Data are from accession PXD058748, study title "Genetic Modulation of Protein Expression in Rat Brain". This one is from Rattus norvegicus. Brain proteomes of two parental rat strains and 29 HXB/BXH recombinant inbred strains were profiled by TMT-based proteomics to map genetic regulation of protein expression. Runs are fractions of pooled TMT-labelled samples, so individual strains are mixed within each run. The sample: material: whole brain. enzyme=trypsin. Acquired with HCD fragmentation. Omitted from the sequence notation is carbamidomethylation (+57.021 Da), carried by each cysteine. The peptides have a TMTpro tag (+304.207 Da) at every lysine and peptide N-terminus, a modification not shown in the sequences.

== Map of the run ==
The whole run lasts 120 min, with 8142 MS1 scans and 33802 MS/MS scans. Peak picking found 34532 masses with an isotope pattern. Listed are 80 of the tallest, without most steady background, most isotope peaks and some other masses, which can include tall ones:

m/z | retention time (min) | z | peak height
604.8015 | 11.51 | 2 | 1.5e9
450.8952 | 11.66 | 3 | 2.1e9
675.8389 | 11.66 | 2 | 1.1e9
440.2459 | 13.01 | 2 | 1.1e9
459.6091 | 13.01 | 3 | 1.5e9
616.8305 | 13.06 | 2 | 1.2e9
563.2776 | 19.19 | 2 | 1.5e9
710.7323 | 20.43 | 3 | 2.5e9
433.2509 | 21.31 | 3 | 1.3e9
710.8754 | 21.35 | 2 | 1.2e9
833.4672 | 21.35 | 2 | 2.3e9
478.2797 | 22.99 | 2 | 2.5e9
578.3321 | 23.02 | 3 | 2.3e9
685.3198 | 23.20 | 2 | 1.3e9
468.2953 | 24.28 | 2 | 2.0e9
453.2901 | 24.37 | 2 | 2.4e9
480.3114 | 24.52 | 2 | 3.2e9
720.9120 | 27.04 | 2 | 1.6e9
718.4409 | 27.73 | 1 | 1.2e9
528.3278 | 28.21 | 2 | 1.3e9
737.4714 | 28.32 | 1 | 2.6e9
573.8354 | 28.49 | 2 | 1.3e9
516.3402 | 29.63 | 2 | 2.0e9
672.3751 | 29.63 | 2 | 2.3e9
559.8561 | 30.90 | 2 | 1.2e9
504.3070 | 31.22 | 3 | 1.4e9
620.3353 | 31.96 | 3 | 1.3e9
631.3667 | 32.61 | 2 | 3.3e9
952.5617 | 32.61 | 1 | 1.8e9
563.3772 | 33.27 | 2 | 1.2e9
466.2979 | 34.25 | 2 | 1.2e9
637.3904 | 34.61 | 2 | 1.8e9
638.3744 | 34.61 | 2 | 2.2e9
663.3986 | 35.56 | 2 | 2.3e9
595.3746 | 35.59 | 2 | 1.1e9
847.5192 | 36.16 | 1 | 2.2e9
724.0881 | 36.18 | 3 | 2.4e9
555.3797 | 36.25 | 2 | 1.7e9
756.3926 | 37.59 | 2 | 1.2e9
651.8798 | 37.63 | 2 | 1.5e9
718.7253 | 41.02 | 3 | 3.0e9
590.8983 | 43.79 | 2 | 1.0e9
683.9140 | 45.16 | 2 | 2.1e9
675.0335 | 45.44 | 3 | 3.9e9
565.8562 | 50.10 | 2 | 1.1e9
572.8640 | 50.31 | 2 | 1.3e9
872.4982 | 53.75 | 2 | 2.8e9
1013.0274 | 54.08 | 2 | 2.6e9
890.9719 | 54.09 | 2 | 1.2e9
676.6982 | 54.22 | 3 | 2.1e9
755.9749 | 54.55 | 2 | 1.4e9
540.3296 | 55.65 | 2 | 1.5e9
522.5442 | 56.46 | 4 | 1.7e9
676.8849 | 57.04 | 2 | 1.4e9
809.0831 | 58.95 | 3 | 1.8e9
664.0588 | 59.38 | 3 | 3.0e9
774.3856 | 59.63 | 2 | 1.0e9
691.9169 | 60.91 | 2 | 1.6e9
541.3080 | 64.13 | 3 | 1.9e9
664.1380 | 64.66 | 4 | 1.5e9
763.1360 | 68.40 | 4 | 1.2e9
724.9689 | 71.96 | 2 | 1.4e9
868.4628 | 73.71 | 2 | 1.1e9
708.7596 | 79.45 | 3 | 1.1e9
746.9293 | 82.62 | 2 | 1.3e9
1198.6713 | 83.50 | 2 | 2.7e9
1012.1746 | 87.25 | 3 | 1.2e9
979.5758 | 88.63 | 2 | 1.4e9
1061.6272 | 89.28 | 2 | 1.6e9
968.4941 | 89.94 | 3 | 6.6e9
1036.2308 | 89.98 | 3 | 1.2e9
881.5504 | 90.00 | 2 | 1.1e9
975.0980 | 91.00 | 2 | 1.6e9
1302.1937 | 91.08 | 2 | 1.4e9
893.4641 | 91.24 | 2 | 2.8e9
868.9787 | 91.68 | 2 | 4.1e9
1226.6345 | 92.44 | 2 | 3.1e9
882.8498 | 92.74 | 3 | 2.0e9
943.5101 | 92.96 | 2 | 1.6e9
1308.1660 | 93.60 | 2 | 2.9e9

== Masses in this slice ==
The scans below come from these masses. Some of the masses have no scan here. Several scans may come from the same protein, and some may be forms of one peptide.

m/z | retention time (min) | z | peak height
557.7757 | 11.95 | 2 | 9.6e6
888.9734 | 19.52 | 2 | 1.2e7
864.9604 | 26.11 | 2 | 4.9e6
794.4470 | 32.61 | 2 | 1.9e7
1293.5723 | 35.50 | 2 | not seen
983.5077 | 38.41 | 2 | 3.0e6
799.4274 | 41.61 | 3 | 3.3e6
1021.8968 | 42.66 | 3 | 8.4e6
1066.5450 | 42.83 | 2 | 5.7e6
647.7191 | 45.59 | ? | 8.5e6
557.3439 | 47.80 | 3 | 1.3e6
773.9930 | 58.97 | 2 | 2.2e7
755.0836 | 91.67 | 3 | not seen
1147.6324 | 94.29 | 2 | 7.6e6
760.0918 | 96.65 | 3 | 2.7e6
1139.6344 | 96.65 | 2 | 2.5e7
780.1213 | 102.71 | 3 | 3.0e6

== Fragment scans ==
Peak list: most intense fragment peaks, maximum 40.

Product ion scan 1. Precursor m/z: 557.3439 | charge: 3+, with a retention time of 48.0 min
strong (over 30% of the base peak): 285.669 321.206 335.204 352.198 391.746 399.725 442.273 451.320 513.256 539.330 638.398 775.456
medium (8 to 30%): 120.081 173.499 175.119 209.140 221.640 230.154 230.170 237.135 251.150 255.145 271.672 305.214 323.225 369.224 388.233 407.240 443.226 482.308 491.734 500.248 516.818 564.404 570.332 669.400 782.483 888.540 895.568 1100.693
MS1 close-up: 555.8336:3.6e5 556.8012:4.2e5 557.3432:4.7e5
Suggested sequence: HQVLLHVGLPPR
P(correct): 99%
From: Ciliary neurotrophic factor receptor subunit alpha (Cntfr, Q08406)
Peak assignments: 175.12 (y1); 369.22 (y3); 482.31 (y4); 539.33 (y5); 638.40 (y6); 775.46 (y7); 388.23 (y7^2+); 888.54 (y8); 1100.69 (y10); 442.27 (b1); 221.64 (b1^2+); 570.33 (b2); 285.67 (b2^2+); 669.40 (b3); 335.20 (b3^2+); 782.48 (b4); 391.75 (b4^2+); 895.57 (b5); 516.82 (b6^2+); 255.15 (y2-17); 352.20 (y3-17); 209.14 (internal-HV-28); 237.14 (internal-HV); 251.15 (internal-LH); 407.24 (internal-LHVG); 305.21 (intact tag)

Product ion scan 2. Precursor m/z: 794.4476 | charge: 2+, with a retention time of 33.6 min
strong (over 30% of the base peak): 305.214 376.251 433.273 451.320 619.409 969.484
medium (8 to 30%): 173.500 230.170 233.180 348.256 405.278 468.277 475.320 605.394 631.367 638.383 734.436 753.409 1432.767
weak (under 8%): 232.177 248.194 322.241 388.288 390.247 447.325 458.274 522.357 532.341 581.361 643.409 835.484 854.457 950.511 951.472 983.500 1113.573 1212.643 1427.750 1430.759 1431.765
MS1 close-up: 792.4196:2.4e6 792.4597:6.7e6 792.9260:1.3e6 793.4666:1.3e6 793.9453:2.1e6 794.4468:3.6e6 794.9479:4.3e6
Suggested sequence: AVYDTDPAK
P(correct): 99%
From: Glycolipid transfer protein (GLTP, B0BNM9)
Peak assignments: 451.32 (y1); 522.36 (y2); 619.41 (y3); 734.44 (y4); 835.48 (y5); 950.51 (y6); 1113.57 (y7); 1212.64 (y8); 376.25 (b1); 475.32 (b2); 638.38 (b3); 753.41 (b4); 854.46 (b5); 969.48 (b6); 951.47 (b6-18); 348.26 (a1); 447.33 (a2); 305.21 (intact tag)

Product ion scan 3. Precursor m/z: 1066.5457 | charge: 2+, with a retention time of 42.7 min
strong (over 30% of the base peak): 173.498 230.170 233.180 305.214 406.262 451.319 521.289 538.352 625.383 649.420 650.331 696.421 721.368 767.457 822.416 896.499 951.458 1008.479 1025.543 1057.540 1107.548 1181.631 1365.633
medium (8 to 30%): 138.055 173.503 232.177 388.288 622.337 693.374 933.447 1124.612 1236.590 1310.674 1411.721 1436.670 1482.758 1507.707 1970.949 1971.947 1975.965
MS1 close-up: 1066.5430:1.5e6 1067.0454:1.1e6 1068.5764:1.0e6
Suggested sequence: TDEATEGVEEAASSK
P(correct): 99%
From: Nucleolar RNA helicase 2 (Ddx21, Q3B8Q1)
Peak assignments: 451.32 (y1); 538.35 (y2); 625.38 (y3); 696.42 (y4); 767.46 (y5); 896.50 (y6); 1025.54 (y7); 1124.61 (y8); 1181.63 (y9); 1310.67 (y10); 1411.72 (y11); 1482.76 (y12); 406.26 (b1); 521.29 (b2); 650.33 (b3); 721.37 (b4); 822.42 (b5); 951.46 (b6); 1008.48 (b7); 1107.55 (b8); 1236.59 (b9); 1365.63 (b10); 1436.67 (b11); 1507.71 (b12); 933.45 (b6-18); 622.34 (a3); 693.37 (a4); 1057.54 (parent-18^2+); 305.21 (intact tag)

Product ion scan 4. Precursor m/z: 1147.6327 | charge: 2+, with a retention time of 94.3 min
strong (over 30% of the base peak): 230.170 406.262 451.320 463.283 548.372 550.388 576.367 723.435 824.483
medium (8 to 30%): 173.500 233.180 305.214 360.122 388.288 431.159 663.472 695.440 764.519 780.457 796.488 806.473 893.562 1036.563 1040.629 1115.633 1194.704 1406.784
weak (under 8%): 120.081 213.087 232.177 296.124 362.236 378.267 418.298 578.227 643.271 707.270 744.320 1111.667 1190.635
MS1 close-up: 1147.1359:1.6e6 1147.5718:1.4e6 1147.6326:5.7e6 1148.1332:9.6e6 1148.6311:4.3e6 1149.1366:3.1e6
Suggested sequence: TGLFTPDM(ox)AFETIVK
P(correct): 99%
From: a variant or close relative of Dynamin-1 (Dnm1, P21575)
Peak assignments: 451.32 (y1); 550.39 (y2); 663.47 (y3); 764.52 (y4); 893.56 (y5); 1040.63 (y6); 1111.67 (y7); 406.26 (b1); 463.28 (b2); 576.37 (b3); 723.44 (b4); 824.48 (b5); 1036.56 (b7); 1194.70 (y8-64); 1406.78 (y10-64); 806.47 (b5-18); 1190.64 (b9-64); 378.27 (a1); 548.37 (a3); 695.44 (a4); 796.49 (a5); 1115.63 (parent-64^2+); 213.09 (internal-PD); 360.12 (internal-PDM(ox)); 431.16 (internal-PDM(ox)A); 578.23 (internal-PDM(ox)AF); 707.27 (internal-PDM(ox)AFE); 120.08 (immonium F); 305.21 (intact tag)

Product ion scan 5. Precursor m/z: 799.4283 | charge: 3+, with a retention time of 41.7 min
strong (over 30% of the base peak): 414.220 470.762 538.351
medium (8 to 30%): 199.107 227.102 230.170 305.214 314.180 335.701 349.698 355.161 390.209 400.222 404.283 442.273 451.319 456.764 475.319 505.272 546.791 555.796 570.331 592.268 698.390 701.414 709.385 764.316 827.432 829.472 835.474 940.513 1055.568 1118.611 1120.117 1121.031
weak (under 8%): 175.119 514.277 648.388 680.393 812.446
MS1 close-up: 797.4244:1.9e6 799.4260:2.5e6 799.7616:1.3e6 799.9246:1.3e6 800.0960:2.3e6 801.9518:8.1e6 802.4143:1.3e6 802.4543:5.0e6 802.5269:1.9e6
Suggested sequence: HGAGAEISTVNPEQYSK
P(correct): 99%
From: Phosphatidylinositol 5-phosphate 4-kinase type-2 alpha (Pip4k2a, Q9R0I8) (or a close relative)
Peak assignments: 451.32 (y1); 538.35 (y2); 701.41 (y3); 829.47 (y4); 1055.57 (y6); 442.27 (b1); 570.33 (b3); 314.18 (b4^2+); 698.39 (b5); 349.70 (b5^2+); 827.43 (b6); 414.22 (b6^2+); 940.51 (b7); 470.76 (b7^2+); 514.28 (b8^2+); 812.45 (y4-17); 505.27 (b8-18^2+); 555.80 (b9-18^2+); 199.11 (internal-PE-28); 227.10 (internal-PE); 355.16 (internal-PEQ); 305.21 (intact tag)
Likely co-fragmented peptide: FGEAVVVGRPGSGDGDSDQSR [z=3] - 175.12 (y1); 390.21 (y3); 592.27 (y5); 709.39 (b4); 764.32 (y7)

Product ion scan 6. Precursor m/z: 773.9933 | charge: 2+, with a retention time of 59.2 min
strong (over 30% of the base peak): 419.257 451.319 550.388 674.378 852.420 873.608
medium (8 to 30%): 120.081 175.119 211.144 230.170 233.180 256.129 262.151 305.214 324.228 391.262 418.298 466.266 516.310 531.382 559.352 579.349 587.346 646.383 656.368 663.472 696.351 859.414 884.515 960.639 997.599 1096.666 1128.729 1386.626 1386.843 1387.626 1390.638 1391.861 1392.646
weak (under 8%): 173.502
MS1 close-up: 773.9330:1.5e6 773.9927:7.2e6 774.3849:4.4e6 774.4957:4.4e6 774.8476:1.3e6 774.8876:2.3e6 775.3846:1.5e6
Suggested sequence: NPASPLIVK
P(correct): 99%
From: GPRIN family member 3 (Gprin3, A0ABK0LZG4)
Peak assignments: 451.32 (y1); 550.39 (y2); 663.47 (y3); 873.61 (y5); 960.64 (y6); 1128.73 (y8); 419.26 (b1); 516.31 (b2); 587.35 (b3); 674.38 (b4); 884.52 (b6); 997.60 (b7); 1096.67 (b8); 656.37 (b4-18); 391.26 (a1); 559.35 (a3); 646.38 (a4); 211.14 (internal-PL); 256.13 (internal-PAS); 324.23 (internal-PLI); 466.27 (internal-PASPL); 579.35 (internal-PASPLI); 305.21 (intact tag)

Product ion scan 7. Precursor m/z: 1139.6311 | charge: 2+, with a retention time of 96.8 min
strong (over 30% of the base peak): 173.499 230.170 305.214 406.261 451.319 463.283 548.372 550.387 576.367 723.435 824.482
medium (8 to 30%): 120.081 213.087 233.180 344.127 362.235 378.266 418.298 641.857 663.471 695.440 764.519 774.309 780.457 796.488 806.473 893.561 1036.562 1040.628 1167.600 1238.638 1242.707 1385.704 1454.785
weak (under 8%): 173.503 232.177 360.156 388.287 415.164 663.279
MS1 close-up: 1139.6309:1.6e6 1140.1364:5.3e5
Compared with scan 4, this peptide measures about 16.00 Da lighter. Shared peaks include that scan's b5, b7, y1, y2, y3, y4, y5 and y6.
Suggested sequence: TGLFTPDMAFETIVK
P(correct): 99%
From: a variant or close relative of Dynamin-1 (Dnm1, P21575)
Peak assignments: 451.32 (y1); 550.39 (y2); 663.47 (y3); 764.52 (y4); 893.56 (y5); 1040.63 (y6); 1242.71 (y8); 1454.79 (y10); 406.26 (b1); 463.28 (b2); 576.37 (b3); 723.44 (b4); 824.48 (b5); 1036.56 (b7); 1167.60 (b8); 1238.64 (b9); 1385.70 (b10); 806.47 (b5-18); 378.27 (a1); 548.37 (a3); 695.44 (a4); 796.49 (a5); 213.09 (internal-PD); 344.13 (internal-PDM); 415.16 (internal-PDMA); 120.08 (immonium F); 305.21 (intact tag)

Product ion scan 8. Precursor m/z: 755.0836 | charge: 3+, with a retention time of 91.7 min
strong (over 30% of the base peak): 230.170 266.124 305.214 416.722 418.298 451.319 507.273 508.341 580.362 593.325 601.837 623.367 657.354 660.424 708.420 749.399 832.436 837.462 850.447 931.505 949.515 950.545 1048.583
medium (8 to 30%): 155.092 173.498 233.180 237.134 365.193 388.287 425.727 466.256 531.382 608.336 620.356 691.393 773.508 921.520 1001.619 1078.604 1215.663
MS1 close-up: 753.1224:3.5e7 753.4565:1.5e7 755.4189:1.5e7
Suggested sequence: SDLETVVHQLEQEK
P(correct): 99%
From: Centrosomal protein 135 (Cep135, D3ZI35)
Peak assignments: 451.32 (y1); 580.36 (y2); 708.42 (y3); 837.46 (y4); 950.55 (y5); 1078.60 (y6); 1215.66 (y7); 608.34 (y7^2+); 507.27 (b2); 620.36 (b3); 749.40 (b4); 850.45 (b5); 949.52 (b6); 1048.58 (b7); 593.33 (b8^2+); 657.35 (b9^2+); 691.39 (y3-17); 832.44 (b5-18); 931.51 (b6-18); 921.52 (a6); 237.13 (internal-VH); 266.12 (internal-HQ); 365.19 (internal-VHQ); 305.21 (intact tag)

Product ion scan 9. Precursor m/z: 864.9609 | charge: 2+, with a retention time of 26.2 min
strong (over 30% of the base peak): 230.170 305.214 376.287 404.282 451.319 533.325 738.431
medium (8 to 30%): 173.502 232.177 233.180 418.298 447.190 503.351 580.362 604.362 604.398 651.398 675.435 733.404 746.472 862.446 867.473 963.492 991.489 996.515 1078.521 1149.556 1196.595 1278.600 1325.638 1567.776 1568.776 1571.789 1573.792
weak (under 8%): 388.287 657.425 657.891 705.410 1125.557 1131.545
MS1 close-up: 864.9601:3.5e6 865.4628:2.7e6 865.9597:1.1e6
Suggested sequence: VEAEEESAEK
P(correct): 99%
From: DNA-binding protein SATB (Satb2, A6IP31)
Peak assignments: 451.32 (y1); 580.36 (y2); 651.40 (y3); 738.43 (y4); 867.47 (y5); 996.52 (y6); 1125.56 (y7); 1196.60 (y8); 1325.64 (y9); 404.28 (b1); 533.33 (b2); 604.36 (b3); 733.40 (b4); 862.45 (b5); 991.49 (b6); 1078.52 (b7); 1149.56 (b8); 1278.60 (b9); 1131.55 (b8-18); 376.29 (a1); 705.41 (a4); 963.49 (a6); 305.21 (intact tag)

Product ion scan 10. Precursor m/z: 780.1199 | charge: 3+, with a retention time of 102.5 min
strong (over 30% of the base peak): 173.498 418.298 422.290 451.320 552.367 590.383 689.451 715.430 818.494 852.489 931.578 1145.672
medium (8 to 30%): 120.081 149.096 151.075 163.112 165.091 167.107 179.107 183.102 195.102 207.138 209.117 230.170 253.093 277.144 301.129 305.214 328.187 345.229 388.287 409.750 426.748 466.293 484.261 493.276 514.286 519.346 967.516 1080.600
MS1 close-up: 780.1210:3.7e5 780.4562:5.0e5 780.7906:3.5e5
Suggested sequence: LTAVELVDILDHYTK
P(correct): 99%
From: 2-hydroxyacylsphingosine 1-beta-galactosyltransferase (Ugt8, Q09426)
Peak assignments: 451.32 (y1); 552.37 (y2); 715.43 (y3); 852.49 (y4); 426.75 (y4^2+); 967.52 (y5); 484.26 (y5^2+); 1080.60 (y6); 418.30 (b1); 519.35 (b2); 590.38 (b3); 689.45 (b4); 818.49 (b5); 931.58 (b6); 1145.67 (b8); 253.09 (internal-DH); 301.13 (internal-HY); 328.19 (internal-LVD); 305.21 (intact tag)

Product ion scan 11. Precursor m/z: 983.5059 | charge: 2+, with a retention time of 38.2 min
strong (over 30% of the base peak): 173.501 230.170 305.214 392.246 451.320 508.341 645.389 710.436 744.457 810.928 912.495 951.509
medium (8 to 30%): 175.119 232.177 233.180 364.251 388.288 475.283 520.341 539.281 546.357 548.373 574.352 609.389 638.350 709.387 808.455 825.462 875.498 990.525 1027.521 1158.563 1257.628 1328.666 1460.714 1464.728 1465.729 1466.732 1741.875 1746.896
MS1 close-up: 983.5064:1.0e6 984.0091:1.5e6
Suggested sequence: SM(ox)VAVMDSDTTGK
P(correct): 99%
From: Calpain small subunit 1 (Capns1, Q64537)
Peak assignments: 451.32 (y1); 508.34 (y2); 609.39 (y3); 710.44 (y4); 825.46 (y5); 912.50 (y6); 1027.52 (y7); 1158.56 (y8); 1257.63 (y9); 1328.67 (y10); 392.25 (b1); 539.28 (b2); 638.35 (b3); 709.39 (b4); 808.46 (b5); 475.28 (b2-64); 574.35 (b3-64); 645.39 (b4-64); 744.46 (b5-64); 875.50 (b6-64); 990.53 (b7-64); 364.25 (a1); 951.51 (parent-64^2+); 305.21 (intact tag)

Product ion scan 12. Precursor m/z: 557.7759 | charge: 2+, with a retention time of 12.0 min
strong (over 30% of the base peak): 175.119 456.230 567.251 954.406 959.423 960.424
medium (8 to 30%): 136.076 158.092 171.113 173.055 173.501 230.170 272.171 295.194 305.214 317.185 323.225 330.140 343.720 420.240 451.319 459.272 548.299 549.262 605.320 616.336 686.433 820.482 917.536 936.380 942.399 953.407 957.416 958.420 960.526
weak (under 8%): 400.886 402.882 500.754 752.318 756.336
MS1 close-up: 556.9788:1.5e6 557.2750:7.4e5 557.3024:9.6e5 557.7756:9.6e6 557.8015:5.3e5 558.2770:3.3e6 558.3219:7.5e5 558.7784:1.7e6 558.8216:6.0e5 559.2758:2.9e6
Suggested sequence: QDGYGDR
P(correct): 85%
Alternatives: none of these (prob. 15%)
From: Nectin-1 (Nectin1, A6J3U6)
Peak assignments: 175.12 (y1); 567.25 (y5); 548.30 (b2); 605.32 (b3); 158.09 (y1-17); 330.14 (y3-17); 549.26 (parent-17^2+); 136.08 (immonium Y); 305.21 (intact tag)

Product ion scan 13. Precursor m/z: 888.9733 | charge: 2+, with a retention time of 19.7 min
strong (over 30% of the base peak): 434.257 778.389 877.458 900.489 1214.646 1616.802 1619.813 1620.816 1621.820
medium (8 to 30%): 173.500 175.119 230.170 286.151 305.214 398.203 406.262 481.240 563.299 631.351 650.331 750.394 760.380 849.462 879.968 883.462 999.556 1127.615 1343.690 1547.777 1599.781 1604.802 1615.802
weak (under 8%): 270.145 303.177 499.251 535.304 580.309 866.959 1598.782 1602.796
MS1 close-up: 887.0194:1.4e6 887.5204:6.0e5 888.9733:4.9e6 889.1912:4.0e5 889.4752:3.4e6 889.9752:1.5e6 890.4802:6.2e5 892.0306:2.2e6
Suggested sequence: EESQVPATQTVQR
P(correct): 99%
From: A-kinase anchor protein 12 (Akap12, Q5QD51)
Peak assignments: 175.12 (y1); 303.18 (y2); 631.35 (y5); 900.49 (y8); 999.56 (y9); 1127.62 (y10); 1214.65 (y11); 1343.69 (y12); 434.26 (b1); 563.30 (b2); 650.33 (b3); 778.39 (b4); 877.46 (b5); 286.15 (y2-17); 883.46 (y8-17); 760.38 (b4-18); 406.26 (a1); 535.30 (a2); 750.39 (a4); 849.46 (a5); 879.97 (parent-18^2+); 270.15 (internal-PAT); 398.20 (internal-PATQ); 499.25 (internal-PATQT); 305.21 (intact tag)

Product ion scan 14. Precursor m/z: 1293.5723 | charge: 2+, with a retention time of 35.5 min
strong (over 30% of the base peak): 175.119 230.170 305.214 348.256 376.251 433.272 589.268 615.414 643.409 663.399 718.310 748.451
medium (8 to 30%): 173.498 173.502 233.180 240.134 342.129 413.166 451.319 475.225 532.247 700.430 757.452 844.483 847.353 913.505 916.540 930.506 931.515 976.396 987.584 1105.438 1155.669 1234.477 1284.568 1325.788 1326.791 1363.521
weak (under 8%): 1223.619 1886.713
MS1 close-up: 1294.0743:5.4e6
Suggested sequence: AGPLGGSSYEEEEEEEGGGGGER
P(correct): 99%
From: Nectin-1 (Nectin1, A6J3U6)
Peak assignments: 175.12 (y1); 475.23 (y5); 532.25 (y6); 589.27 (y7); 718.31 (y8); 847.35 (y9); 976.40 (y10); 1105.44 (y11); 1234.48 (y12); 1363.52 (y13); 1886.71 (y18); 376.25 (b1); 433.27 (b2); 643.41 (b4); 700.43 (b5); 757.45 (b6); 844.48 (b7); 931.52 (b8); 1223.62 (b10); 913.51 (b8-18); 348.26 (a1); 615.41 (a4); 1284.57 (parent-18^2+); 305.21 (intact tag)

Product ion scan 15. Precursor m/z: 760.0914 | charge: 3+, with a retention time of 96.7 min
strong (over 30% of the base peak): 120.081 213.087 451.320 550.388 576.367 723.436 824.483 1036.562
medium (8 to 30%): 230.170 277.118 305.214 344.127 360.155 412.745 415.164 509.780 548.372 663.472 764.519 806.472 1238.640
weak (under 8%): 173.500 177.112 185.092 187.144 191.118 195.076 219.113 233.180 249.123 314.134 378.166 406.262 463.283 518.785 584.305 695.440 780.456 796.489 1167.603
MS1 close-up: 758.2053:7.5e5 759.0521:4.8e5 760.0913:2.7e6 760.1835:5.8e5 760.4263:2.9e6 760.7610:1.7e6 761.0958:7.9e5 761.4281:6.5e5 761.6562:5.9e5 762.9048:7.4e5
The same neutral mass as scan 7, in a different charge state and at about the same time. The peaks in common include scan 7's b5, b7, b8, b9, y1, y2, y3 and y4.
Suggested sequence: TGLFTPDMAFETIVK
P(correct): 99%
From: a variant or close relative of Dynamin-1 (Dnm1, P21575)
Peak assignments: 451.32 (y1); 550.39 (y2); 663.47 (y3); 764.52 (y4); 406.26 (b1); 463.28 (b2); 576.37 (b3); 723.44 (b4); 824.48 (b5); 1036.56 (b7); 1167.60 (b8); 1238.64 (b9); 806.47 (b5-18); 548.37 (a3); 695.44 (a4); 796.49 (a5); 185.09 (internal-PD-28); 191.12 (internal-AF-28); 213.09 (internal-PD); 219.11 (internal-AF); 249.12 (internal-FT); 277.12 (internal-FE); 314.13 (internal-TPD); 344.13 (internal-PDM); 360.16 (internal-FET-18); 378.17 (internal-FET); 415.16 (internal-PDMA); 120.08 (immonium F); 305.21 (intact tag)

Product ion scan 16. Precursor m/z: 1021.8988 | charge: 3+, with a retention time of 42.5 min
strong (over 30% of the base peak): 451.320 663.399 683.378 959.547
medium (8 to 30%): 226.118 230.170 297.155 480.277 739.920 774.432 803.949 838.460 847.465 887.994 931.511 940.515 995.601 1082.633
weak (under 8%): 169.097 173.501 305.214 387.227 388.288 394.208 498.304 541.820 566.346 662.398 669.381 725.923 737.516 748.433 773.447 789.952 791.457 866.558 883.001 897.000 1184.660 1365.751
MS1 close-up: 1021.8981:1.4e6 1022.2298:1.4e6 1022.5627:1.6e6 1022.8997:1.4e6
Suggested sequence: KEESPGELQSVSPQPAQPDK
P(correct): 99%
From: GPRIN family member 3 (Gprin3, A0ABK0LZG4)
Peak assignments: 451.32 (y1); 566.35 (y2); 663.40 (y3); 791.46 (y4); 959.55 (y6); 480.28 (y6^2+); 1184.66 (y8); 737.52 (b1); 866.56 (b2); 995.60 (b3); 498.30 (b3^2+); 1082.63 (b4); 541.82 (b4^2+); 1365.75 (b7); 683.38 (b7^2+); 739.92 (b8^2+); 803.95 (b9^2+); 847.47 (b10^2+); 897.00 (b11^2+); 940.52 (b12^2+); 773.45 (y4-18); 774.43 (y4-17); 387.23 (y4-18^2+); 838.46 (b10-18^2+); 887.99 (b11-18^2+); 931.51 (b12-18^2+); 169.10 (internal-PA); 226.12 (internal-PQ); 297.16 (internal-QPA); 394.21 (internal-PQPA); 305.21 (intact tag)

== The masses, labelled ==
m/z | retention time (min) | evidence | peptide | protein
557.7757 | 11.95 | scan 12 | QDGYGDR | Nectin1
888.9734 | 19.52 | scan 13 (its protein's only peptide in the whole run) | EESQVPATQTVQR | Akap12 (rests on one peptide)
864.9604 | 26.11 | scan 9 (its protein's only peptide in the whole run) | VEAEEESAEK | Satb2 (rests on one peptide)
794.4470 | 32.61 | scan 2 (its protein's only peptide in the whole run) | AVYDTDPAK | GLTP (rests on one peptide)
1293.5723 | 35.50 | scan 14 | AGPLGGSSYEEEEEEEGGGGGER | Nectin1
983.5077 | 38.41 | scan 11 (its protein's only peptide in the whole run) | SM(ox)VAVMDSDTTGK | Capns1 (rests on one peptide)
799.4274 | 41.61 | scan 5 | HGAGAEISTVNPEQYSK | Pip4k2a (or a close relative)
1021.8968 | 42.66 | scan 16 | KEESPGELQSVSPQPAQPDK | Gprin3
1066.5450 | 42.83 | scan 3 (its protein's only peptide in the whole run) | TDEATEGVEEAASSK | Ddx21 (rests on one peptide)
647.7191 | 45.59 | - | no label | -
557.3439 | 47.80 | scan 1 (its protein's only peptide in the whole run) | HQVLLHVGLPPR | Cntfr (rests on one peptide)
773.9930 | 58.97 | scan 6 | NPASPLIVK | Gprin3
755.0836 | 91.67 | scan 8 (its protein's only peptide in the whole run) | SDLETVVHQLEQEK | Cep135 (rests on one peptide)
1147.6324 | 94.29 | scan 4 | TGLFTPDM(ox)AFETIVK | a variant or close relative of Dnm1
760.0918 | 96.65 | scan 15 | TGLFTPDMAFETIVK | a variant or close relative of Dnm1
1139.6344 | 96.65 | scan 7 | TGLFTPDMAFETIVK | a variant or close relative of Dnm1
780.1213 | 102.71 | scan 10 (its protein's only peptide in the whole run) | LTAVELVDILDHYTK | Ugt8 (rests on one peptide)

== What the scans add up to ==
- Scans 6 and 16: 2 peptides of GPRIN family member 3 (Gprin3, A0ABK0LZG4). These scans cover residues 71-90 and 582-590 of its 812 residues.
- Scans 12 and 14: 2 peptides of Nectin-1 (Nectin1, A6J3U6). These scans cover residues 427-449 and 476-482 of its 515 residues.